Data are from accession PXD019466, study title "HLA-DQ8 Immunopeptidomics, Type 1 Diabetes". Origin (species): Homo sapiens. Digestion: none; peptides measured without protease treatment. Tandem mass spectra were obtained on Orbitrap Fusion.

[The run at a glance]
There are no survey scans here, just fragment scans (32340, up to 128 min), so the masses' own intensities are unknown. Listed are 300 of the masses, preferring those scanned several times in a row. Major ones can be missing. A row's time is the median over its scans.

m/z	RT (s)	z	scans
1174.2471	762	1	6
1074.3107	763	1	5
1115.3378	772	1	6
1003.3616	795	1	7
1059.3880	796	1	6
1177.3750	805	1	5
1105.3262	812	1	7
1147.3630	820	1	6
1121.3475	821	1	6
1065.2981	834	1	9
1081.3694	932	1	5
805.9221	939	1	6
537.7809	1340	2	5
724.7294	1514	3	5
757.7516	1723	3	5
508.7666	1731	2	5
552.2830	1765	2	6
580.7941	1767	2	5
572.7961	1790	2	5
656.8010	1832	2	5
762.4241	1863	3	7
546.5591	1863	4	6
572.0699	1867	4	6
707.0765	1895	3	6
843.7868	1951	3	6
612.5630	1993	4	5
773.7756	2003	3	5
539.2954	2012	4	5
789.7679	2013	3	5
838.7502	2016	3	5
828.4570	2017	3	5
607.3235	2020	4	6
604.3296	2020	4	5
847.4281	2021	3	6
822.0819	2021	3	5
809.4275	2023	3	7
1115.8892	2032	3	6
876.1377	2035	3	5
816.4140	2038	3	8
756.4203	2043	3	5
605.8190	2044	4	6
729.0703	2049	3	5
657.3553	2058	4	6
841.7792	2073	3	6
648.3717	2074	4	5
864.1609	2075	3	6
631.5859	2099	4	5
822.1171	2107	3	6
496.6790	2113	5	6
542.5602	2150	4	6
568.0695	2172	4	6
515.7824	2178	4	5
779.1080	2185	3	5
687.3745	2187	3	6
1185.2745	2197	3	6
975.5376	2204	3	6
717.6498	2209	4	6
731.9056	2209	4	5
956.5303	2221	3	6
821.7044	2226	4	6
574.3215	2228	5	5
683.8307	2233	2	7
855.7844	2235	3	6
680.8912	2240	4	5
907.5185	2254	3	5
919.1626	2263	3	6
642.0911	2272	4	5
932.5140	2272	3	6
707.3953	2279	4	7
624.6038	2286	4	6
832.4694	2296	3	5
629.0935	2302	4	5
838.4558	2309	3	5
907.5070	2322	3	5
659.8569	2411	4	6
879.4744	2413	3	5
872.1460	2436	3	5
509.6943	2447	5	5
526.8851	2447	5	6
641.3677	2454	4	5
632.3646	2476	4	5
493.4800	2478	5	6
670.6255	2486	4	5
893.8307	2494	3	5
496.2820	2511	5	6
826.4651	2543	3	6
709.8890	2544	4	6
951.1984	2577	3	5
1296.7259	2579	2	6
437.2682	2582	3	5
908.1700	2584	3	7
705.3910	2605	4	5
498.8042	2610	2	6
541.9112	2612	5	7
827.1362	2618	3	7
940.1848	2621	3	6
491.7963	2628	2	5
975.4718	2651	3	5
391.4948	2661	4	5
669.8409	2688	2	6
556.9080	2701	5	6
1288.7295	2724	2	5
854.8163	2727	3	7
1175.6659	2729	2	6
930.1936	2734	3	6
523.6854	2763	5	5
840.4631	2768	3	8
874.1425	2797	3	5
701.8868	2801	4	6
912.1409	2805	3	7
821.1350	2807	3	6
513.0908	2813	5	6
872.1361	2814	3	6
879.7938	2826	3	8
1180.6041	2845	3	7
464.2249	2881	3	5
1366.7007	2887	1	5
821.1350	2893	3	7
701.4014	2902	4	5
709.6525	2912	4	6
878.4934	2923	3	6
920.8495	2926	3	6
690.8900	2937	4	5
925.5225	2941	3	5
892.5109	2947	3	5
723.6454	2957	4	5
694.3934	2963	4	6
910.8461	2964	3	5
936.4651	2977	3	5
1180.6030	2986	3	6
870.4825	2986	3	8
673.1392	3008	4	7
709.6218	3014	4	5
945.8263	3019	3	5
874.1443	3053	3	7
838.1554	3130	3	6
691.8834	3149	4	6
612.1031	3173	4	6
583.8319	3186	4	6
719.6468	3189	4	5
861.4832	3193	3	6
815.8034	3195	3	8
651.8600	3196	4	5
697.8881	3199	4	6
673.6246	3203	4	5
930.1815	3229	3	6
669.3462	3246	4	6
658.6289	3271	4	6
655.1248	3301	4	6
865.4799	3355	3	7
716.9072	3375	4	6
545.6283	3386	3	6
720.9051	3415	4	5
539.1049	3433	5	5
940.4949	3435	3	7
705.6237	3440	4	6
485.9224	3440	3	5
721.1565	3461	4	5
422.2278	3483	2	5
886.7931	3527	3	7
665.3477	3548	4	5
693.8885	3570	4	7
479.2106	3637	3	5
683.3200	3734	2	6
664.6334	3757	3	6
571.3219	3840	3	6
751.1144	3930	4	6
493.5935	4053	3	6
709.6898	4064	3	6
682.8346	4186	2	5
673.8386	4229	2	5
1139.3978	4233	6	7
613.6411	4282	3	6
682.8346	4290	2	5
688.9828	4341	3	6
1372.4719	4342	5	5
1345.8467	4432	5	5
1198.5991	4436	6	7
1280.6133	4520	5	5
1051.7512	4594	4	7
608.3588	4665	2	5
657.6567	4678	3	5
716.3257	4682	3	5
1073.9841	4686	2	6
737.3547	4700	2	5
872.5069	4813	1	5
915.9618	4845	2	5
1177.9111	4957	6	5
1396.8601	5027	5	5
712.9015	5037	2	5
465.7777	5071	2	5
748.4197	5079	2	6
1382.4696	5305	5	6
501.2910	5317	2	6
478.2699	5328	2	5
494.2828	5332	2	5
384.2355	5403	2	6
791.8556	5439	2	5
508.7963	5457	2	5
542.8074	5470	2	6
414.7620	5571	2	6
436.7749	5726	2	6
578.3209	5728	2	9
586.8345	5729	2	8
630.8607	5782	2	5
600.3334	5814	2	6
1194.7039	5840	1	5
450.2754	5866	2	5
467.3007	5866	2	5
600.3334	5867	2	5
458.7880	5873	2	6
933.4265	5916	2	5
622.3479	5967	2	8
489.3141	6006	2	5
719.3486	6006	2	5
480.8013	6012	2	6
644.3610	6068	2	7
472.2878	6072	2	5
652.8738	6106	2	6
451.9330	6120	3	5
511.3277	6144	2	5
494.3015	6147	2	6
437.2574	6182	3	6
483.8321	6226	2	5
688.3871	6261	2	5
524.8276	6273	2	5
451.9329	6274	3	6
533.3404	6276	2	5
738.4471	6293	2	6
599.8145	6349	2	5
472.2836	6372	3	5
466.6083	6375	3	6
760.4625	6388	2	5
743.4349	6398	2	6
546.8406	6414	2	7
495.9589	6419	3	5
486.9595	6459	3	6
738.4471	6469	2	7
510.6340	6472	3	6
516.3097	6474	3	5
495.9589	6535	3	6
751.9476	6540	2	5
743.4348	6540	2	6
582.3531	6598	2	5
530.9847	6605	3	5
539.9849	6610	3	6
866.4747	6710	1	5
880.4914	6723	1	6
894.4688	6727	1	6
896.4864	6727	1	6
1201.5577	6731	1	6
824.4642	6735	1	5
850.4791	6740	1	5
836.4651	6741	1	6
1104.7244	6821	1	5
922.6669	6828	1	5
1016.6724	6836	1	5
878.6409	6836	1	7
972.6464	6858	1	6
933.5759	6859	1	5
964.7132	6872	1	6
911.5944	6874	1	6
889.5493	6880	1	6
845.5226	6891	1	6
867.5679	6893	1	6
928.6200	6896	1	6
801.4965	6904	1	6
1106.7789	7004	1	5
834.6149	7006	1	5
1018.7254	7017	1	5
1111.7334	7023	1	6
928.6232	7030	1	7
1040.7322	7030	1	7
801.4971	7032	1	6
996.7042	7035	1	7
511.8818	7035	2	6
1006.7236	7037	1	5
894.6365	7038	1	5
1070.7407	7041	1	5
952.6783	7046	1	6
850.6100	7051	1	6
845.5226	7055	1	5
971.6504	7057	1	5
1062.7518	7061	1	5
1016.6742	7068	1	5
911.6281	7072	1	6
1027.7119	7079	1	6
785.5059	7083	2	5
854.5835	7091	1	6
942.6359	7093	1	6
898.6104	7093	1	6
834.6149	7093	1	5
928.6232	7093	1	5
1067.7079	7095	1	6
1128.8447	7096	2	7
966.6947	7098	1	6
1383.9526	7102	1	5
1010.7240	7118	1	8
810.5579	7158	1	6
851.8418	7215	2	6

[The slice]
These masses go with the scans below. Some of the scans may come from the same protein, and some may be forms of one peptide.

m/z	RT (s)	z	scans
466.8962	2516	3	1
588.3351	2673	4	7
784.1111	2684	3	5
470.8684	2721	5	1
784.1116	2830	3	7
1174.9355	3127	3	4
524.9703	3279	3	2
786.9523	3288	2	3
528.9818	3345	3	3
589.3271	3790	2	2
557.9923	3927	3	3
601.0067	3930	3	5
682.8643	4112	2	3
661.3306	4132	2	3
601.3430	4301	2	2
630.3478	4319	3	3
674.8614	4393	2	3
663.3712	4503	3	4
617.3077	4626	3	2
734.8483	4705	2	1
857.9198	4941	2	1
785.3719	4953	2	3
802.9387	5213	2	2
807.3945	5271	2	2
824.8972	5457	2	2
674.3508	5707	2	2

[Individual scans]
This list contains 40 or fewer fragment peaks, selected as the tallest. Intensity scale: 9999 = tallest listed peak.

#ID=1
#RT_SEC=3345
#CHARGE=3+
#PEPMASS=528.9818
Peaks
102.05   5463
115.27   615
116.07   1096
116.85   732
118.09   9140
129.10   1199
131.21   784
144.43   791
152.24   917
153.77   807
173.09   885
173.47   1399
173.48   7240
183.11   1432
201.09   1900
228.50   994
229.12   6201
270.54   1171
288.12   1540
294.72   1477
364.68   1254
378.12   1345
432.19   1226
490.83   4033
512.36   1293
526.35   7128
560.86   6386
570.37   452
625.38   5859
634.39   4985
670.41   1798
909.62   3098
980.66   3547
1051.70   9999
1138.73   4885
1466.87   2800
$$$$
Peak assignments:
| m/z | ion |
|---|---|
| 118.09 | y1 |
| 909.62 | b8 |
| 980.66 | b9 |
| 490.83 | b9++ |
| 1051.70 | b10 |
| 526.35 | b10++ |
| 1138.73 | b11 |
| 634.39 | b12++ |
| 229.12 | y2-H2O |
| 560.86 | b11-H2O++ |
| 625.38 | b12-H2O++ |
| 173.09 | int(EA-CO) |
| 201.09 | int(EA) |
| 288.12 | int(ASE) |
| 102.05 | E immonium |
Putative peptide: VRKIVSLLAASEAEV - 90%
From: Legumain (LGMN, Q99538)

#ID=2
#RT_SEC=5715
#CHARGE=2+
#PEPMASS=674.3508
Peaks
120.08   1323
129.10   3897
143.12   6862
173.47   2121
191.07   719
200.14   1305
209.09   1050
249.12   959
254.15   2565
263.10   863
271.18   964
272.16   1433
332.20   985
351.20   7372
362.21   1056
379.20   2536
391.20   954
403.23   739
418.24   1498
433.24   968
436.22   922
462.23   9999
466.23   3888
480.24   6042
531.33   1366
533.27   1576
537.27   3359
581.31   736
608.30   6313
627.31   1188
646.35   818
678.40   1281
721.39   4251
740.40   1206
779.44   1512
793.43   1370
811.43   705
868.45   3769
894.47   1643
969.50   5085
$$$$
Peak assignments:
| m/z | ion |
|---|---|
| 191.07 | y2 |
| 466.23 | y4 |
| 537.27 | y5 |
| 608.30 | y6 |
| 721.39 | y7 |
| 868.45 | y8 |
| 969.50 | y9 |
| 209.09 | b2 |
| 379.20 | b4 |
| 480.24 | b5 |
| 627.31 | b6 |
| 740.40 | b7 |
| 811.43 | b8 |
| 462.23 | b5-H2O |
| 793.43 | b8-H2O |
| 351.20 | a4 |
| 200.14 | int(AK) |
| 249.12 | int(TF) |
| 254.15 | int(GIT-H2O) |
| 263.10 | int(FD) |
| 271.18 | int(AAK) |
| 272.16 | int(GIT) |
| 332.20 | int(FIA) |
| 362.21 | int(ITF) |
| 391.20 | int(KFD) |
| 403.23 | int(FIAA) |
| 418.24 | int(AAKF) |
| 433.24 | int(TFIA) |
| 120.08 | F immonium |
Putative peptide: (-17.03)-QPGITFIAAKFDG - 99%
From: Cathepsin D (CTSD, P07339)

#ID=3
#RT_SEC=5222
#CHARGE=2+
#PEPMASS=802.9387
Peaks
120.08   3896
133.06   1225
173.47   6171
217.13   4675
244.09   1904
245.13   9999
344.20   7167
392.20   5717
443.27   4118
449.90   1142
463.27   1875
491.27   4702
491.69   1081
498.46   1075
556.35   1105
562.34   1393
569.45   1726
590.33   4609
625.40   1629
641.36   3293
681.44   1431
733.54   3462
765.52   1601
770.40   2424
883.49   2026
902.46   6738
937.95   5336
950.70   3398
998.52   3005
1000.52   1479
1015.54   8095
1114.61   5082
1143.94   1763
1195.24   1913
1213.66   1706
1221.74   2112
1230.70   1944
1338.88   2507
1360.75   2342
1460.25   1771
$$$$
Peak assignments:
| m/z | ion |
|---|---|
| 133.06 | y1 |
| 902.46 | y8 |
| 1015.54 | y9 |
| 1114.61 | y10 |
| 1213.66 | y11 |
| 1360.75 | y12 |
| 245.13 | b2 |
| 392.20 | b3 |
| 491.27 | b4 |
| 590.33 | b5 |
| 1230.70 | b11 |
| 244.09 | y2-H2O |
| 998.52 | y9-NH3 |
| 217.13 | a2 |
| 463.27 | a4 |
| 562.34 | a5 |
| 344.20 | int(PFV) |
| 443.27 | int(PFVV) |
| 556.35 | int(PFVVL) |
| 120.08 | F immonium |
Putative peptide: FPFVVLGNKIDLEN - 99%
From: Ras-related protein Rab-7a (RAB7A, P51149)

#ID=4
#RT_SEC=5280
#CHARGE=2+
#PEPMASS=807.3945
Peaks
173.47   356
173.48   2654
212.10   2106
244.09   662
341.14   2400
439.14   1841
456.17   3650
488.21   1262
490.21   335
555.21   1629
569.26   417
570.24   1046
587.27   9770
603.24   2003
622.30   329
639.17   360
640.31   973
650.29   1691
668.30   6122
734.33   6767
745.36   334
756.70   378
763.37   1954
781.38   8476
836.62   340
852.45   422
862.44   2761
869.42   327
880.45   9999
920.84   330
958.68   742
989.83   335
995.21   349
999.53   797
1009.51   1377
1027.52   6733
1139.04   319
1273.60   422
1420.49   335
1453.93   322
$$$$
Peak assignments:
| m/z | ion |
|---|---|
| 490.21 | y4 |
| 587.27 | y5 |
| 734.33 | y6 |
| 555.21 | b6 |
| 668.30 | b7 |
| 781.38 | b8 |
| 880.45 | b9 |
| 1027.52 | b10 |
| 569.26 | y5-H2O |
| 570.24 | y5-NH3 |
| 650.29 | b7-H2O |
| 763.37 | b8-H2O |
| 862.44 | b9-H2O |
| 1009.51 | b10-H2O |
| 640.31 | a7 |
| 852.45 | a9 |
| 999.53 | a10 |
| 212.10 | int(PN) |
| 244.09 | int(NE) |
| 341.14 | int(PNE) |
| 456.17 | int(PNED) |
| 488.21 | int(FPNE) |
Putative peptide: DHGSTGILVFPNEDL - 90%
From: Legumain (LGMN, Q99538)

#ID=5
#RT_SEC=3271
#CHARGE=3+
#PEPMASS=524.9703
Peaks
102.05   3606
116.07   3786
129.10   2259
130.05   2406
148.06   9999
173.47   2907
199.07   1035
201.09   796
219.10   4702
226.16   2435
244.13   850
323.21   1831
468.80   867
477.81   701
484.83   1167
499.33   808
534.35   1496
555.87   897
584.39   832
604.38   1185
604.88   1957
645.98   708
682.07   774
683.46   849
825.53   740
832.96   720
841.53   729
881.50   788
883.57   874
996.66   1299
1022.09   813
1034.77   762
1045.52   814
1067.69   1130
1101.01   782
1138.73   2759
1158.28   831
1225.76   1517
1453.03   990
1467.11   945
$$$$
Peak assignments:
| m/z | ion |
|---|---|
| 148.06 | y1 |
| 219.10 | y2 |
| 584.39 | b5 |
| 683.46 | b6 |
| 883.57 | b8 |
| 996.66 | b9 |
| 1067.69 | b10 |
| 534.35 | b10++ |
| 1138.73 | b11 |
| 1225.76 | b12 |
| 130.05 | y1-H2O |
| 201.09 | y2-H2O |
| 604.38 | b12-H2O++ |
| 102.05 | E immonium |
Putative peptide: SVRKIVSLLAASEAE - 99%
From: Legumain (LGMN, Q99538)

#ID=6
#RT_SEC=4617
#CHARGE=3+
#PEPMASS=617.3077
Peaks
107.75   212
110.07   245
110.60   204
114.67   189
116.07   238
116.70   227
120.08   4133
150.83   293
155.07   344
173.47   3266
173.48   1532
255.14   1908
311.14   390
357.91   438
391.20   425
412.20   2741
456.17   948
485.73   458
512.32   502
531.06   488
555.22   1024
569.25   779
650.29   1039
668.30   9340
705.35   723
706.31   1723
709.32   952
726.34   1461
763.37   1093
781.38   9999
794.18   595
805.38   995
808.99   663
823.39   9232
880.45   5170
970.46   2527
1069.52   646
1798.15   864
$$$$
Against scan 4, this peptide measures about 236.13 Da heavier. The peaks in common include that scan's b6, b7, b8 and b9. Shifted by that mass: that scan's y4 to 726.34 (y6 here), y5 to 823.39 (y7 here), y6 to 970.46 (y8 here).
Peak assignments:
| m/z | ion |
|---|---|
| 255.14 | y2 |
| 726.34 | y6 |
| 823.39 | y7 |
| 412.20 | y7++ |
| 970.46 | y8 |
| 485.73 | y8++ |
| 1069.52 | y9 |
| 555.22 | b6 |
| 668.30 | b7 |
| 781.38 | b8 |
| 391.20 | b8++ |
| 880.45 | b9 |
| 709.32 | y6-NH3 |
| 805.38 | y7-H2O |
| 650.29 | b7-H2O |
| 763.37 | b8-H2O |
| 456.17 | int(PNED) |
| 569.25 | int(PNEDL) |
| 706.31 | int(PNEDLH) |
| 110.07 | H immonium |
| 120.08 | F immonium |
Putative peptide: DHGSTGILVFPNEDLHV - 90%
From: Legumain (LGMN, Q99538)

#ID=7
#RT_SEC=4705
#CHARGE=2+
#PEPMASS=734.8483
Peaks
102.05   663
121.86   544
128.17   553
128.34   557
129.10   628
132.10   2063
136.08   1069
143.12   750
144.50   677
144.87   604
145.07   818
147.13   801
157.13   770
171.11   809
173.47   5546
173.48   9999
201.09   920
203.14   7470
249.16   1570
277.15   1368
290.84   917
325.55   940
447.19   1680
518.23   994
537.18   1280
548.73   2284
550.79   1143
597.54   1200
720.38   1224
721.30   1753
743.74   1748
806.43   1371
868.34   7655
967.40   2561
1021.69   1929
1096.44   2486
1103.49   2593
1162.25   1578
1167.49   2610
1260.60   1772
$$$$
Peak assignments:
| m/z | ion |
|---|---|
| 132.10 | y1 |
| 203.14 | y2 |
| 277.15 | b2 |
| 721.30 | b6 |
| 868.34 | b7 |
| 967.40 | b8 |
| 1096.44 | b9 |
| 1167.49 | b10 |
| 1103.49 | b10-CH4SO |
| 249.16 | a2 |
| 447.19 | int(EAM(+15.99)V) |
| 537.18 | int(YDEE) |
| 102.05 | E immonium |
| 136.08 | Y immonium |
Putative peptide: IYDEEAM(+15.99)VEAVAL - 99%
From: Pro-cathepsin H (CTSH, P09668)

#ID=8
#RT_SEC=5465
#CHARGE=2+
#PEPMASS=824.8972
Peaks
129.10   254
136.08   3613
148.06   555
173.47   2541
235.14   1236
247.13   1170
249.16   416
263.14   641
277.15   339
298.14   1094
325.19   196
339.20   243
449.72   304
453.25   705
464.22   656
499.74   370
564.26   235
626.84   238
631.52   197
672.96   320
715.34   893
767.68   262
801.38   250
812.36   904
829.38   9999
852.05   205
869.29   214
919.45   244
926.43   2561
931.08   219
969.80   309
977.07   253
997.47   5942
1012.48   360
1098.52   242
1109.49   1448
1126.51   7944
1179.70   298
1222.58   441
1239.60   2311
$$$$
Peak assignments:
| m/z | ion |
|---|---|
| 148.06 | y1 |
| 247.13 | y2 |
| 325.19 | b3 |
| 453.25 | b4 |
| 715.34 | b6 |
| 829.38 | b7 |
| 926.43 | b8 |
| 997.47 | b9 |
| 1126.51 | b10 |
| 1239.60 | b11 |
| 812.36 | b7-NH3 |
| 1109.49 | b10-NH3 |
| 1098.52 | a10 |
| 235.14 | int(YV-CO) |
| 249.16 | int(LY-CO) |
| 263.14 | int(YV) |
| 277.15 | int(LY) |
| 298.14 | int(PAE) |
| 339.20 | int(PLQ) |
| 136.08 | Y immonium |
Putative peptide: NPLQFDNPAELYVE - 98%
From: NHL repeat-containing protein 3 (NHLRC3, Q5JS37)

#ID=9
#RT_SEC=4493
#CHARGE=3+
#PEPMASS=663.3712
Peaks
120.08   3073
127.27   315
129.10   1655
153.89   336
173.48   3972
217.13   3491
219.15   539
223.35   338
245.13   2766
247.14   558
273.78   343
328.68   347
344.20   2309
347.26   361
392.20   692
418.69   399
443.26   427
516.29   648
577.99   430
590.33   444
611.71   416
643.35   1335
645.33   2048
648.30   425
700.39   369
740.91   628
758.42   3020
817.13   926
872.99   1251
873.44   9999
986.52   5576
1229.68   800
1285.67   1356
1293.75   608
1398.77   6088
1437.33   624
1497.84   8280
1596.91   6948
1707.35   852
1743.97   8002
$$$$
Compared with scan 3, the neutral mass is about 383.23 Da heavier. The peaks in common include scan 3's b2, b3 and b5. Shifted by that mass: scan 3's y1 to 516.29 (y4 here), y8 to 1285.67 (y11 here), y9 to 1398.77 (y12 here), y10 to 1497.84 (y13 here), y11 to 1596.91 (y14 here).
Peak assignments:
| m/z | ion |
|---|---|
| 516.29 | y4 |
| 645.33 | y5 |
| 758.42 | y6 |
| 873.44 | y7 |
| 986.52 | y8 |
| 1285.67 | y11 |
| 643.35 | y11++ |
| 1398.77 | y12 |
| 1497.84 | y13 |
| 1596.91 | y14 |
| 1743.97 | y15 |
| 245.13 | b2 |
| 392.20 | b3 |
| 590.33 | b5 |
| 740.91 | y13-NH3++ |
| 217.13 | a2 |
| 219.15 | int(FV-CO) |
| 247.14 | int(FV) |
| 344.20 | int(PFV) |
| 443.26 | int(PFVV) |
| 120.08 | F immonium |
Putative peptide: FPFVVLGNKIDLENRQV - 99%
From: Ras-related protein Rab-7a (RAB7A, P51149)

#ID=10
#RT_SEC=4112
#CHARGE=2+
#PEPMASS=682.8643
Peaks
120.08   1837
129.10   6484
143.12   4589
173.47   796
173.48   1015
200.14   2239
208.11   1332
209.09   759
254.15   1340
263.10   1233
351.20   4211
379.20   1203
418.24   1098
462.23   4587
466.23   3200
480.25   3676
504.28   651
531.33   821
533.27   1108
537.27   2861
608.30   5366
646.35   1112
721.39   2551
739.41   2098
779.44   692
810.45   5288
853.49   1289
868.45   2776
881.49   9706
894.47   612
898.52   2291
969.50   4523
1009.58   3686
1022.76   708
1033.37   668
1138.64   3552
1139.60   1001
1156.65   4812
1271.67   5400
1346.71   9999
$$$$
Compared with scan 2, the neutral mass is about 17.03 Da heavier. Shared peaks include that scan's y4, y5, y6, y7, y8 and y9.
Peak assignments:
| m/z | ion |
|---|---|
| 466.23 | y4 |
| 537.27 | y5 |
| 608.30 | y6 |
| 721.39 | y7 |
| 868.45 | y8 |
| 969.50 | y9 |
| 1139.60 | y11 |
| 208.11 | b2-H2O |
| 209.09 | b2-NH3 |
| 379.20 | b4-NH3 |
| 480.25 | b5-NH3 |
| 739.41 | b7-H2O |
| 810.45 | b8-H2O |
| 881.49 | b9-H2O |
| 1009.58 | b10-H2O |
| 1156.65 | b11-H2O |
| 1271.67 | b12-H2O |
| 200.14 | int(AK) |
| 263.10 | int(FD) |
| 418.24 | int(AAKF) |
| 462.23 | int(AKFD) |
| 120.08 | F immonium |
Putative peptide: QPGITFIAAKFDG - 99%
From: Cathepsin D (CTSD, P07339)

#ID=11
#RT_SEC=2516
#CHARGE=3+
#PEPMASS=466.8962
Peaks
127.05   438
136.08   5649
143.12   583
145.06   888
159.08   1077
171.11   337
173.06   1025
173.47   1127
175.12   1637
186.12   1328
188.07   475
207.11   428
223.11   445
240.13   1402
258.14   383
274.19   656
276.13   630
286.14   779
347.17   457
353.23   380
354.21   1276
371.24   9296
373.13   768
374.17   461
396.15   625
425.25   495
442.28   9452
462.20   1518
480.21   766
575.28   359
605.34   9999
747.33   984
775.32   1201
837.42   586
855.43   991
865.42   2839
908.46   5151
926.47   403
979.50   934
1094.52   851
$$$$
Peak assignments: nothing assigned
Putative peptide: no peptide assigned

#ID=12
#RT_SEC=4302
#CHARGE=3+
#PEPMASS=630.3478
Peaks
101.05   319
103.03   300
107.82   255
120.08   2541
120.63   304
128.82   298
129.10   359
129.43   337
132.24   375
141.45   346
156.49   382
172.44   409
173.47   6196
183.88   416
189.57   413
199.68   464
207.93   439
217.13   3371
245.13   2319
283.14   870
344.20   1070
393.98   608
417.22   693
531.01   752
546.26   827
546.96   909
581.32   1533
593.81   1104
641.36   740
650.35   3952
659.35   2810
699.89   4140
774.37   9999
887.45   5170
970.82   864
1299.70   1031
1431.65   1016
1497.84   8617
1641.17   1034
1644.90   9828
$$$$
Compared with scan 9, the neutral mass is about 99.07 Da lighter. Recurring here: that scan's b2. Moved by the same mass: that scan's y4 to 417.22 (y3 here), y5 to 546.26 (y4 here), y6 to 659.35 (y5 here), y7 to 774.37 (y6 here), y8 to 887.45 (y7 here).
Peak assignments:
| m/z | ion |
|---|---|
| 417.22 | y3 |
| 546.26 | y4 |
| 659.35 | y5 |
| 774.37 | y6 |
| 887.45 | y7 |
| 593.81 | y10++ |
| 1299.70 | y11 |
| 650.35 | y11++ |
| 699.89 | y12++ |
| 1497.84 | y13 |
| 1644.90 | y14 |
| 581.32 | y15+++ |
| 245.13 | b2 |
| 217.13 | a2 |
| 344.20 | int(PFV) |
| 120.08 | F immonium |
Putative peptide: FPFVVLGNKIDLENRQ - 99%
From: Ras-related protein Rab-7a (RAB7A, P51149)

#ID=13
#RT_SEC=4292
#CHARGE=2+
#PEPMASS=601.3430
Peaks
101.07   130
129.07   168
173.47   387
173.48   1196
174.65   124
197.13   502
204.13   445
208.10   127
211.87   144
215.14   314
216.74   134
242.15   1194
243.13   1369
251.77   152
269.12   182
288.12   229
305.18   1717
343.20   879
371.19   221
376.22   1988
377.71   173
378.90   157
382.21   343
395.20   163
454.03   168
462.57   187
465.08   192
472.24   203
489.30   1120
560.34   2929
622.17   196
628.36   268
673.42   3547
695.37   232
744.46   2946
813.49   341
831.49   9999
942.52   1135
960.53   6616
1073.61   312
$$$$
Peak assignments:
| m/z | ion |
|---|---|
| 204.13 | y2 |
| 305.18 | y3 |
| 376.22 | y4 |
| 489.30 | y5 |
| 560.34 | y6 |
| 673.42 | y7 |
| 744.46 | y8 |
| 831.49 | y9 |
| 960.53 | y10 |
| 1073.61 | y11 |
| 129.07 | b2 |
| 242.15 | b3 |
| 371.19 | b4 |
| 942.52 | y10-H2O |
| 695.37 | b8-H2O |
| 101.07 | a2 |
| 343.20 | a4 |
| 215.14 | int(LE-CO) |
| 243.13 | int(LE) |
| 288.12 | int(ESA) |
Putative peptide: GALESAIAIATGK - 99%
From: Pro-cathepsin H (CTSH, P09668)

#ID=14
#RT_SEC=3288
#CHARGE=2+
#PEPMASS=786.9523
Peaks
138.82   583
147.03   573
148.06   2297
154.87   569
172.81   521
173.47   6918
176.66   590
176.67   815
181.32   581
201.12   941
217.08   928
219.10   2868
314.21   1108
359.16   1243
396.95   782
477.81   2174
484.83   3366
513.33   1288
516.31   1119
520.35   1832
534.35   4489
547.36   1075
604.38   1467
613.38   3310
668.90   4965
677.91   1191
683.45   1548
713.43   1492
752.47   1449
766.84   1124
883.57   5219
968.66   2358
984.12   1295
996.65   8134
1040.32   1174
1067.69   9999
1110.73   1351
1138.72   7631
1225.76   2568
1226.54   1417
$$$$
The same neutral mass as scan 5, at another charge and at about the same time. Recurring here: scan 5's b8, b9, b10, b10++, b11, b12, y1 and y2.
Peak assignments:
| m/z | ion |
|---|---|
| 148.06 | y1 |
| 219.10 | y2 |
| 683.45 | b6 |
| 883.57 | b8 |
| 996.65 | b9 |
| 1067.69 | b10 |
| 534.35 | b10++ |
| 1138.72 | b11 |
| 1225.76 | b12 |
| 613.38 | b12++ |
| 677.91 | b13++ |
| 713.43 | b14++ |
| 752.47 | b7-H2O |
| 604.38 | b12-H2O++ |
| 668.90 | b13-H2O++ |
| 968.66 | a9 |
| 1110.73 | a11 |
| 201.12 | int(SL) |
| 217.08 | int(SE) |
| 314.21 | int(SLL) |
| 359.16 | int(AASE) |
Putative peptide: SVRKIVSLLAASEAE - 99%
From: Legumain (LGMN, Q99538)

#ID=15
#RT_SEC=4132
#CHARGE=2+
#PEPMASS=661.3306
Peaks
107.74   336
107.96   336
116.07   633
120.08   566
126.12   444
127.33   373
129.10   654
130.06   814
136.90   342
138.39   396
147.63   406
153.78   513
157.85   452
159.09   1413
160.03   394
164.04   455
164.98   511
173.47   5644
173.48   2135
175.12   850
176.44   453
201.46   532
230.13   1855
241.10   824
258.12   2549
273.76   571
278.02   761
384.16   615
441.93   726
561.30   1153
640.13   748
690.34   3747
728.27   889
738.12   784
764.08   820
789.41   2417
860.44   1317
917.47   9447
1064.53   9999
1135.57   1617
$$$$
Peak assignments:
| m/z | ion |
|---|---|
| 175.12 | y1 |
| 561.30 | y5 |
| 690.34 | y6 |
| 789.41 | y7 |
| 860.44 | y8 |
| 917.47 | y9 |
| 1064.53 | y10 |
| 1135.57 | y11 |
| 258.12 | b2 |
| 230.13 | a2 |
| 120.08 | F immonium |
| 159.09 | W immonium |
Putative peptide: WAFGAVEAISDR - 99%
From: Cathepsin B (CTSB, P07858)

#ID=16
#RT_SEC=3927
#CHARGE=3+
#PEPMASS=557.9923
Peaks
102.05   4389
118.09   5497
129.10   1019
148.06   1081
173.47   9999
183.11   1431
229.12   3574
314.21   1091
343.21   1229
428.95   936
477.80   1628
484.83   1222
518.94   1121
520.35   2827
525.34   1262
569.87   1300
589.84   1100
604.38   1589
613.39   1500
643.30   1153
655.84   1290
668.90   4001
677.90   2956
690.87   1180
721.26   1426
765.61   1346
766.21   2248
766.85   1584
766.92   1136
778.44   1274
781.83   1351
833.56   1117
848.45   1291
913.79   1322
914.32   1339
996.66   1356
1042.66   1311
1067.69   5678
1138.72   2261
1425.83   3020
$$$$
Against scan 1, the neutral mass is about 87.03 Da heavier. The peaks in common include that scan's y1. Moved by the same mass, divided by the ion's charge: that scan's b8 to 996.66 (b9 here), b9 to 1067.69 (b10 here), b10 to 1138.72 (b11 here), b10++ to 569.87 (b11++ here), b12++ to 677.90 (b13++ here).
Peak assignments:
| m/z | ion |
|---|---|
| 118.09 | y1 |
| 343.21 | b3 |
| 996.66 | b9 |
| 1067.69 | b10 |
| 1138.72 | b11 |
| 569.87 | b11++ |
| 613.39 | b12++ |
| 677.90 | b13++ |
| 1425.83 | b14 |
| 229.12 | y2-H2O |
| 525.34 | b10-H2O++ |
| 604.38 | b12-H2O++ |
| 668.90 | b13-H2O++ |
| 314.21 | int(SLL) |
| 102.05 | E immonium |
Putative peptide: SVRKIVSLLAASEAEV - 99%
From: Legumain (LGMN, Q99538)

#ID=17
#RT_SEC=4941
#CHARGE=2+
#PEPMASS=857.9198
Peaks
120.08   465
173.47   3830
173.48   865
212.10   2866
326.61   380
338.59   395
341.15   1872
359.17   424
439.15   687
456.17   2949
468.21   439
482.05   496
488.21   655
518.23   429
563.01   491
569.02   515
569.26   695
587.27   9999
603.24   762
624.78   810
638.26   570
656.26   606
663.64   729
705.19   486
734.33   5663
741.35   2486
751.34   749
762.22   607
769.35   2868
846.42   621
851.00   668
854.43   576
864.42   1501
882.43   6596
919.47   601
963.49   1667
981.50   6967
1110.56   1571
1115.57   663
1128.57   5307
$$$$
Against scan 4, the neutral mass is about 101.05 Da heavier. The peaks in common include that scan's y5 and y6. Shifted by that mass: that scan's b6 to 656.26 (b7 here), b7 to 769.35 (b8 here), b8 to 882.43 (b9 here), b9 to 981.50 (b10 here), b10 to 1128.57 (b11 here).
Peak assignments:
| m/z | ion |
|---|---|
| 587.27 | y5 |
| 734.33 | y6 |
| 656.26 | b7 |
| 769.35 | b8 |
| 882.43 | b9 |
| 981.50 | b10 |
| 1128.57 | b11 |
| 569.26 | y5-H2O |
| 638.26 | b7-H2O |
| 751.34 | b8-H2O |
| 864.42 | b9-H2O |
| 963.49 | b10-H2O |
| 1110.56 | b11-H2O |
| 741.35 | a8 |
| 854.43 | a9 |
| 212.10 | int(PN) |
| 341.15 | int(PNE) |
| 359.17 | int(FPN) |
| 456.17 | int(PNED) |
| 488.21 | int(FPNE) |
| 120.08 | F immonium |
Putative peptide: TDHGSTGILVFPNEDL - 90%
From: Legumain (LGMN, Q99538)

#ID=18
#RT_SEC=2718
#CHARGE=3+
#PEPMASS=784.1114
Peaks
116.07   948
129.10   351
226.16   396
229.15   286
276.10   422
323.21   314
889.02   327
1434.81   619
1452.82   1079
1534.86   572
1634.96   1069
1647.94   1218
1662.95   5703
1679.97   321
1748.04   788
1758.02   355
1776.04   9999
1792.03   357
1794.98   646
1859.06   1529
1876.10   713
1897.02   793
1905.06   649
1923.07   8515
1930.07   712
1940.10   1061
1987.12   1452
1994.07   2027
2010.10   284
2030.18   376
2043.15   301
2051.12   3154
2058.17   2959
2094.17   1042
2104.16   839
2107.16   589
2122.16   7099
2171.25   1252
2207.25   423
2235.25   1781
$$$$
Peak assignments:
| m/z | ion |
|---|---|
| 116.07 | y1 |
| 229.15 | y2 |
| 226.16 | b2 |
| 323.21 | b3 |
| 1452.82 | b13 |
| 1662.95 | b15 |
| 1776.04 | b16 |
| 1923.07 | b17 |
| 2051.12 | b18 |
| 2122.16 | b19 |
| 2235.25 | b20 |
| 2010.10 | y18-H2O |
| 2107.16 | y19-H2O |
| 1434.81 | b13-H2O |
| 1758.02 | b16-H2O |
| 1859.06 | b17-CH4SO |
| 1905.06 | b17-H2O |
| 1987.12 | b18-CH4SO |
| 2058.17 | b19-CH4SO |
| 2104.16 | b19-H2O |
| 2171.25 | b20-CH4SO |
| 1634.96 | a15 |
| 1748.04 | a16 |
| 2094.17 | a19 |
| 2207.25 | a20 |
| 276.10 | int(M(+15.99)Q) |
Putative peptide: KPPKPVSKMRMATPLLM(+15.99)QALP - 90%
From: HLA class II histocompatibility antigen gamma chain (CD74, P04233)

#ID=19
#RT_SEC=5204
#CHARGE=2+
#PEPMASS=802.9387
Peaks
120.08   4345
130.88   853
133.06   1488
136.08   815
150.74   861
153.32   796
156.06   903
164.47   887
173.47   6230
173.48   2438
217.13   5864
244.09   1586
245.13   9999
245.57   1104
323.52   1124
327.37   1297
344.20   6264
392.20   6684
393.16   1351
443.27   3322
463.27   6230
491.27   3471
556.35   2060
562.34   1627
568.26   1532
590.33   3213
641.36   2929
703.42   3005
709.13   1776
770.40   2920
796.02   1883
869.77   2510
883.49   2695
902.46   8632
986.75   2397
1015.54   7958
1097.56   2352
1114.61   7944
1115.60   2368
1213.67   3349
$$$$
The same precursor as scan 3 and at about the same time. Shared peaks include that scan's b3, b4, b5, y1, y8, y9, y10 and y11.
Peak assignments:
| m/z | ion |
|---|---|
| 133.06 | y1 |
| 902.46 | y8 |
| 1015.54 | y9 |
| 1114.61 | y10 |
| 1213.67 | y11 |
| 245.13 | b2 |
| 392.20 | b3 |
| 491.27 | b4 |
| 590.33 | b5 |
| 703.42 | b6 |
| 244.09 | y2-H2O |
| 217.13 | a2 |
| 463.27 | a4 |
| 562.34 | a5 |
| 344.20 | int(PFV) |
| 443.27 | int(PFVV) |
| 556.35 | int(PFVVL) |
| 120.08 | F immonium |
Putative peptide: FPFVVLGNKIDLEN - 90%
From: Ras-related protein Rab-7a (RAB7A, P51149)

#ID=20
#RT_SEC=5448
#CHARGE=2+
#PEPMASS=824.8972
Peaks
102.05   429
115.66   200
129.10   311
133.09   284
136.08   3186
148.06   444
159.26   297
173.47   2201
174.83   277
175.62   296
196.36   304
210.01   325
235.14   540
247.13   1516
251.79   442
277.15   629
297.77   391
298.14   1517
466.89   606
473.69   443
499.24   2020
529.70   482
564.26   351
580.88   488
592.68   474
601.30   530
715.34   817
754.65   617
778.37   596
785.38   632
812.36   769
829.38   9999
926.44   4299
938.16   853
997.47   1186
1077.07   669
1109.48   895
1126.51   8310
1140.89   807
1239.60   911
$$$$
The same precursor as scan 8 and at about the same time. The peaks in common include scan 8's b6, b7, b8, b9, b10, b11, y1 and y2.
Peak assignments:
| m/z | ion |
|---|---|
| 148.06 | y1 |
| 247.13 | y2 |
| 715.34 | b6 |
| 829.38 | b7 |
| 926.44 | b8 |
| 997.47 | b9 |
| 1126.51 | b10 |
| 1239.60 | b11 |
| 812.36 | b7-NH3 |
| 1109.48 | b10-NH3 |
| 277.15 | int(LY) |
| 298.14 | int(PAE) |
| 601.30 | int(PLQFD) |
| 102.05 | E immonium |
| 136.08 | Y immonium |
Putative peptide: NPLQFDNPAELYVE - 99%
From: NHL repeat-containing protein 3 (NHLRC3, Q5JS37)

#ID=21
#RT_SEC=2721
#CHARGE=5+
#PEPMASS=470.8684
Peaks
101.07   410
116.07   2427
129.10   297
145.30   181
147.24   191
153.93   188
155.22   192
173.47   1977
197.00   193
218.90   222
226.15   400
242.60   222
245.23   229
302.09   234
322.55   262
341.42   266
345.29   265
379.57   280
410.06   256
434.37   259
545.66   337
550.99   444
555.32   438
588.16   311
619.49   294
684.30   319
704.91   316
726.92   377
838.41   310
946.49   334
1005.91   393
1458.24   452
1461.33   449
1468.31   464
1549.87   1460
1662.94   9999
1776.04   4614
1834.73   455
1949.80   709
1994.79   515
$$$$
Same neutral mass as scan 18, in a different charge state and at about the same time. Recurring here: that scan's b2, b15, b16 and y1.
Peak assignments:
| m/z | ion |
|---|---|
| 116.07 | y1 |
| 226.15 | b2 |
| 726.92 | b13++ |
| 1549.87 | b14 |
| 1662.94 | b15 |
| 1776.04 | b16 |
| 101.07 | Q immonium |
Putative peptide: KPPKPVSKMRMATPLLM(+15.99)QALP - 75%; KPPKPVSKMRM(+15.99)ATPLLMQALP - 10%; KPPKPVSKM(+15.99)RMATPLLMQALP - 10%
The peaks do not settle the modification site.
From: HLA class II histocompatibility antigen gamma chain (CD74, P04233)

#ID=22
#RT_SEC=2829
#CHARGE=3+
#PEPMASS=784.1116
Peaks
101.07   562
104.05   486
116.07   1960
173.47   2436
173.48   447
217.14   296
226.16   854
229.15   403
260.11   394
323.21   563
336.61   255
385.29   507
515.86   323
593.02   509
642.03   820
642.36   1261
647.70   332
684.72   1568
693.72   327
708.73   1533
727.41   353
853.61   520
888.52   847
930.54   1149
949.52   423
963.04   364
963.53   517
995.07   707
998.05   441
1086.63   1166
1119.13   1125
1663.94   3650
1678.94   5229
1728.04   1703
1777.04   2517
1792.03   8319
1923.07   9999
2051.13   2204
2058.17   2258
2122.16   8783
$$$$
Peak assignments:
| m/z | ion |
|---|---|
| 116.07 | y1 |
| 229.15 | y2 |
| 226.16 | b2 |
| 323.21 | b3 |
| 888.52 | b16++ |
| 1923.07 | b17 |
| 2051.13 | b18 |
| 2122.16 | b19 |
| 2058.17 | b19-CH4SO |
| 101.07 | Q immonium |
| 104.05 | M immonium |
Putative peptide: KPPKPVSKMRMATPLLM(+15.99)QALP - 40%; KPPKPVSKMRM(+15.99)ATPLLMQALP - 25%; KPPKPVSKM(+15.99)RMATPLLMQALP - 20%
The peaks do not settle the modification site.
From: HLA class II histocompatibility antigen gamma chain (CD74, P04233)

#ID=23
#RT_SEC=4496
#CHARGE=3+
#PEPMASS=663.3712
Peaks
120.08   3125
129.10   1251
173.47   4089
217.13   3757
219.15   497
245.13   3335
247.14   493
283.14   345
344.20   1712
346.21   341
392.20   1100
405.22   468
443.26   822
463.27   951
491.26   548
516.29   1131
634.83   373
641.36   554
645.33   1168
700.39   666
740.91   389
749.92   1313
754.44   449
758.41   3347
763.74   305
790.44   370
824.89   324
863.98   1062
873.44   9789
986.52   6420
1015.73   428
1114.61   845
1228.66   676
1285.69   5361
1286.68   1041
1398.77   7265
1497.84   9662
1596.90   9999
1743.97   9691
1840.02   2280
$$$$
The same precursor as scan 9 and at about the same time. Shared peaks include that scan's y6, y7, y8, y11, y12, y13, y14 and y15.
Peak assignments:
| m/z | ion |
|---|---|
| 516.29 | y4 |
| 645.33 | y5 |
| 758.41 | y6 |
| 873.44 | y7 |
| 986.52 | y8 |
| 1114.61 | y9 |
| 1228.66 | y10 |
| 1285.69 | y11 |
| 1398.77 | y12 |
| 1497.84 | y13 |
| 1596.90 | y14 |
| 1743.97 | y15 |
| 245.13 | b2 |
| 392.20 | b3 |
| 491.26 | b4 |
| 634.83 | y11-NH3++ |
| 740.91 | y13-NH3++ |
| 790.44 | y14-NH3++ |
| 863.98 | y15-NH3++ |
| 217.13 | a2 |
| 463.27 | a4 |
| 219.15 | int(FV-CO) |
| 247.14 | int(FV) |
| 344.20 | int(PFV) |
| 346.21 | int(FVV) |
| 443.26 | int(PFVV) |
| 120.08 | F immonium |
Putative peptide: FPFVVLGNKIDLENRQV - 99%
From: Ras-related protein Rab-7a (RAB7A, P51149)

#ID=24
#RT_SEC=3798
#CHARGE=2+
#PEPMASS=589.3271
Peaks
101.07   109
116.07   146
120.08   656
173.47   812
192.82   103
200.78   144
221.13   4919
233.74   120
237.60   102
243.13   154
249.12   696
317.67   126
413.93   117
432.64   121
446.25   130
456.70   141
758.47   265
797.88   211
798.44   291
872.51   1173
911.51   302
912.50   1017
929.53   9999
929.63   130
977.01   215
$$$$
Peak assignments: nothing assigned
Putative peptide: no confident match

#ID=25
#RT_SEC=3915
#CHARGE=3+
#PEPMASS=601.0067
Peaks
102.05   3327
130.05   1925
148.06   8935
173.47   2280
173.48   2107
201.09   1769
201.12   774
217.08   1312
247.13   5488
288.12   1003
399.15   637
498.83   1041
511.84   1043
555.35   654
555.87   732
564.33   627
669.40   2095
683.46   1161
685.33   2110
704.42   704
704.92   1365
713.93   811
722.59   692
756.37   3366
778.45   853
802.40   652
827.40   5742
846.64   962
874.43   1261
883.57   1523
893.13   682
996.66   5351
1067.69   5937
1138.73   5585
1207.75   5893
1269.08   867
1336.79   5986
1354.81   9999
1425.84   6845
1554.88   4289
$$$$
Compared with scan 16, this peptide measures about 129.04 Da heavier. The peaks in common include that scan's b9, b10, b11 and b14. Shifted by that mass: scan 16's y1 to 247.13 (y2 here).
Peak assignments:
| m/z | ion |
|---|---|
| 148.06 | y1 |
| 247.13 | y2 |
| 683.46 | b6 |
| 883.57 | b8 |
| 996.66 | b9 |
| 498.83 | b9++ |
| 1067.69 | b10 |
| 1138.73 | b11 |
| 1354.81 | b13 |
| 1425.84 | b14 |
| 1554.88 | b15 |
| 130.05 | y1-H2O |
| 1207.75 | b12-H2O |
| 1336.79 | b13-H2O |
| 704.42 | b14-H2O++ |
| 704.92 | b14-NH3++ |
| 201.09 | int(EA) |
| 201.12 | int(SL) |
| 217.08 | int(SE) |
| 288.12 | int(ASE) |
| 102.05 | E immonium |
Putative peptide: SVRKIVSLLAASEAEVE - 99%
From: Legumain (LGMN, Q99538)

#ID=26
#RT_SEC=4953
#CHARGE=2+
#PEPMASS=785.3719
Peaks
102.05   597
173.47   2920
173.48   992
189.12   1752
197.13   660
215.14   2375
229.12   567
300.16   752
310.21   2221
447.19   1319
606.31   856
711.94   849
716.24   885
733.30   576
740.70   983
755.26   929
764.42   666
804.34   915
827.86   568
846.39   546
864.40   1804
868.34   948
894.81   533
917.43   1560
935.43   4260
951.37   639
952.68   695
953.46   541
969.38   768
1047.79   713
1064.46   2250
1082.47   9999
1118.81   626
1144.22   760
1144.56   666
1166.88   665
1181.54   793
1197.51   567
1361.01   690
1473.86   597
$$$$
Peak assignments:
| m/z | ion |
|---|---|
| 189.12 | y2 |
| 215.14 | b2 |
| 606.31 | b5 |
| 864.40 | b7 |
| 935.43 | b8 |
| 1082.47 | b9 |
| 1181.54 | b10 |
| 197.13 | b2-H2O |
| 310.21 | b3-H2O |
| 846.39 | b7-H2O |
| 917.43 | b8-H2O |
| 1064.46 | b9-H2O |
| 229.12 | int(VE) |
| 300.16 | int(VEA) |
| 447.19 | int(EAM(+15.99)V) |
| 102.05 | E immonium |
Putative peptide: ITIYDEEAM(+15.99)VEAVA - 99%
From: Pro-cathepsin H (CTSH, P09668)

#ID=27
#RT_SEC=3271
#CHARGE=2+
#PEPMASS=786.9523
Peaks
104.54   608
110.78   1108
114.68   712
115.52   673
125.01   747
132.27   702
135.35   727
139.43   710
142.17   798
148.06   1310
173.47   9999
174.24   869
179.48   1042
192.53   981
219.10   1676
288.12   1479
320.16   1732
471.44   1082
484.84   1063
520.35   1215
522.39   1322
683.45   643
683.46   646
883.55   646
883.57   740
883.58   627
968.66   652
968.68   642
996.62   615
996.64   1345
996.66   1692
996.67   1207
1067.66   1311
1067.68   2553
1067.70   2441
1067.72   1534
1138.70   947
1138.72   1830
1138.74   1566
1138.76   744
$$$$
Same precursor as scan 14 and at about the same time. Shared peaks include that scan's b6, b8, b9, b10, b11, y1 and y2.
Peak assignments:
| m/z | ion |
|---|---|
| 148.06 | y1 |
| 219.10 | y2 |
| 683.46 | b6 |
| 883.57 | b8 |
| 996.66 | b9 |
| 1067.70 | b10 |
| 1138.72 | b11 |
| 968.66 | a9 |
Putative peptide: SVRKIVSLLAASEAE - 99%
From: Legumain (LGMN, Q99538)

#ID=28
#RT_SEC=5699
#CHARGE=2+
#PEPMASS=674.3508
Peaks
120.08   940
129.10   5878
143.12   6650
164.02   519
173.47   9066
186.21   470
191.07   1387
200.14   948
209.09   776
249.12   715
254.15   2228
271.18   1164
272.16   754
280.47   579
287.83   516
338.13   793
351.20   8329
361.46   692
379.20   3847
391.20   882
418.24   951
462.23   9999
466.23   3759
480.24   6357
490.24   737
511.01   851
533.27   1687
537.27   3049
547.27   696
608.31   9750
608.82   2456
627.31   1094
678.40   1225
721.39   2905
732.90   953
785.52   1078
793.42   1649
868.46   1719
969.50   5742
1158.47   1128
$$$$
Same precursor as scan 2 and at about the same time. Recurring here: scan 2's b6, y2, y4, y5, y6, y7, y8 and y9.
Peak assignments:
| m/z | ion |
|---|---|
| 191.07 | y2 |
| 338.13 | y3 |
| 466.23 | y4 |
| 537.27 | y5 |
| 608.31 | y6 |
| 721.39 | y7 |
| 868.46 | y8 |
| 969.50 | y9 |
| 209.09 | b2 |
| 379.20 | b4 |
| 480.24 | b5 |
| 627.31 | b6 |
| 462.23 | b5-H2O |
| 793.42 | b8-H2O |
| 351.20 | a4 |
| 200.14 | int(AK) |
| 249.12 | int(TF) |
| 254.15 | int(GIT-H2O) |
| 271.18 | int(AAK) |
| 272.16 | int(GIT) |
| 391.20 | int(KFD) |
| 418.24 | int(AAKF) |
| 120.08 | F immonium |
Putative peptide: (-17.03)-QPGITFIAAKFDG - 99%
From: Cathepsin D (CTSD, P07339)

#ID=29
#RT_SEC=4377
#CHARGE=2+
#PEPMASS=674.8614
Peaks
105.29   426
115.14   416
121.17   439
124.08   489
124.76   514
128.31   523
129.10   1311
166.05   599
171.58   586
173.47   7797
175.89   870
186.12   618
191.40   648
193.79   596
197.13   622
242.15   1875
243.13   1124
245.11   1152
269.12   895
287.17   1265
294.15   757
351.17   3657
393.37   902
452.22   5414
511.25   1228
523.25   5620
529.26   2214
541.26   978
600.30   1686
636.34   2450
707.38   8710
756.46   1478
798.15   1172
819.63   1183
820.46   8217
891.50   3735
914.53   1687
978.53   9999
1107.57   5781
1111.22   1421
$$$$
Relative to scan 13, this peptide measures about 147.04 Da heavier. The peaks in common include scan 13's b3. Moved by the same mass: that scan's y2 to 351.17 (y3 here), y3 to 452.22 (y4 here), y4 to 523.25 (y5 here), y5 to 636.34 (y6 here), y6 to 707.38 (y7 here).
Peak assignments:
| m/z | ion |
|---|---|
| 166.05 | y1 |
| 294.15 | y2 |
| 351.17 | y3 |
| 452.22 | y4 |
| 523.25 | y5 |
| 636.34 | y6 |
| 707.38 | y7 |
| 820.46 | y8 |
| 891.50 | y9 |
| 978.53 | y10 |
| 1107.57 | y11 |
| 242.15 | b3 |
| 529.26 | b6 |
| 287.17 | y3-CH4SO |
| 756.46 | y8-CH4SO |
| 914.53 | y10-CH4SO |
| 511.25 | b6-H2O |
| 186.12 | int(GK) |
| 243.13 | int(LE) |
Putative peptide: GALESAIAIATGKM(+15.99) - 99%
From: Pro-cathepsin H (CTSH, P09668)

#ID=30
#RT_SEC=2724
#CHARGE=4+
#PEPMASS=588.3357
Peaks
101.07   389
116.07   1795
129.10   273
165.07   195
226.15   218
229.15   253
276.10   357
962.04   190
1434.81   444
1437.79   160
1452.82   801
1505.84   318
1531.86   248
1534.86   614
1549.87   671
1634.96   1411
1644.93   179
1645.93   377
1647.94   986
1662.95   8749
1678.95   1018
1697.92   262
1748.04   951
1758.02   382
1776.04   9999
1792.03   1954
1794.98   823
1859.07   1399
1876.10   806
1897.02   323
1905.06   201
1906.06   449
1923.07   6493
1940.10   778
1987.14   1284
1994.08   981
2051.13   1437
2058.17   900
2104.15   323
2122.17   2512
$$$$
Same neutral mass as scan 18, at another charge and at about the same time. Recurring here: scan 18's b13, b15, b16, b17, b18, b19, y1 and y2.
Peak assignments:
| m/z | ion |
|---|---|
| 116.07 | y1 |
| 229.15 | y2 |
| 226.15 | b2 |
| 1452.82 | b13 |
| 1549.87 | b14 |
| 1662.95 | b15 |
| 1776.04 | b16 |
| 1923.07 | b17 |
| 962.04 | b17++ |
| 2051.13 | b18 |
| 2122.17 | b19 |
| 1434.81 | b13-H2O |
| 1531.86 | b14-H2O |
| 1644.93 | b15-H2O |
| 1645.93 | b15-NH3 |
| 1758.02 | b16-H2O |
| 1859.07 | b17-CH4SO |
| 1905.06 | b17-H2O |
| 1906.06 | b17-NH3 |
| 1987.14 | b18-CH4SO |
| 2058.17 | b19-CH4SO |
| 2104.15 | b19-H2O |
| 1634.96 | a15 |
| 1748.04 | a16 |
| 276.10 | int(M(+15.99)Q) |
| 101.07 | Q immonium |
Putative peptide: KPPKPVSKMRMATPLLM(+15.99)QALP - 90%
From: HLA class II histocompatibility antigen gamma chain (CD74, P04233)

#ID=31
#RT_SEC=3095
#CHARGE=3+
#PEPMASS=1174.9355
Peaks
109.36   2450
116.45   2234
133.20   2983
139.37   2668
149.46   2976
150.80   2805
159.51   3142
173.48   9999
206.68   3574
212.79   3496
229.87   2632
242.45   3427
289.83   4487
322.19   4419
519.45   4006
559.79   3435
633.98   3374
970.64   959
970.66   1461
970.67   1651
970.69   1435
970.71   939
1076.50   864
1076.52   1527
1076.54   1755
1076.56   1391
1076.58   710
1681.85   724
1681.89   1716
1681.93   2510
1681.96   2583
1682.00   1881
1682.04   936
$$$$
Peak assignments: nothing assigned
Putative peptide: no confident match

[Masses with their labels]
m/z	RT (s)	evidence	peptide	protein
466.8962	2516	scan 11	not assigned	-
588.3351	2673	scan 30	KPPKPVSKMRMATPLLM(+15.99)QALP	CD74
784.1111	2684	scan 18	KPPKPVSKMRMATPLLM(+15.99)QALP	CD74
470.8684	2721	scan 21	KPPKPVSKMRMATPLLM(+15.99)QALP (site uncertain)	CD74
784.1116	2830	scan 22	KPPKPVSKMRMATPLLM(+15.99)QALP (site uncertain)	CD74
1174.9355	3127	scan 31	not assigned	-
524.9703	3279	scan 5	SVRKIVSLLAASEAE	LGMN
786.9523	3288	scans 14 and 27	SVRKIVSLLAASEAE	LGMN
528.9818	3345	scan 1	VRKIVSLLAASEAEV	LGMN
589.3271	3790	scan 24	not assigned	-
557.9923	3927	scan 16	SVRKIVSLLAASEAEV	LGMN
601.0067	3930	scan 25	SVRKIVSLLAASEAEVE	LGMN
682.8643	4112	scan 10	QPGITFIAAKFDG	CTSD
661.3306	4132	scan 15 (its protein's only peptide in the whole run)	WAFGAVEAISDR	CTSB (rests on one peptide)
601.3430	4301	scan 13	GALESAIAIATGK	CTSH
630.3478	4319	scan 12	FPFVVLGNKIDLENRQ	RAB7A
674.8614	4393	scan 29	GALESAIAIATGKM(+15.99)	CTSH
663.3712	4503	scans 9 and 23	FPFVVLGNKIDLENRQV	RAB7A
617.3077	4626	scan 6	DHGSTGILVFPNEDLHV	LGMN
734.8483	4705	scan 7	IYDEEAM(+15.99)VEAVAL	CTSH
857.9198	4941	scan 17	TDHGSTGILVFPNEDL	LGMN
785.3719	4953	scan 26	ITIYDEEAM(+15.99)VEAVA	CTSH
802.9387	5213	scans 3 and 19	FPFVVLGNKIDLEN	RAB7A
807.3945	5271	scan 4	DHGSTGILVFPNEDL	LGMN
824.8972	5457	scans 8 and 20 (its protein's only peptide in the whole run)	NPLQFDNPAELYVE	NHLRC3 (rests on one peptide)
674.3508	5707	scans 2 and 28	(-17.03)-QPGITFIAAKFDG	CTSD

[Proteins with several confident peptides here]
- Scans 1, 4, 5, 6, 14, 16, 17, 25 and 27: 7 peptides of Legumain (LGMN, Q99538). These scans cover residues 146-163 and 348-364 of its 433 residues.
- Scans 3, 9, 12, 19 and 23: 3 peptides of Ras-related protein Rab-7a (RAB7A, P51149). These scans cover residues 118-134 of its 207 residues.
- Scans 7, 13, 26 and 29: 4 peptides of Pro-cathepsin H (CTSH, P09668). These scans cover residues 148-161 and 231-245 of its 335 residues.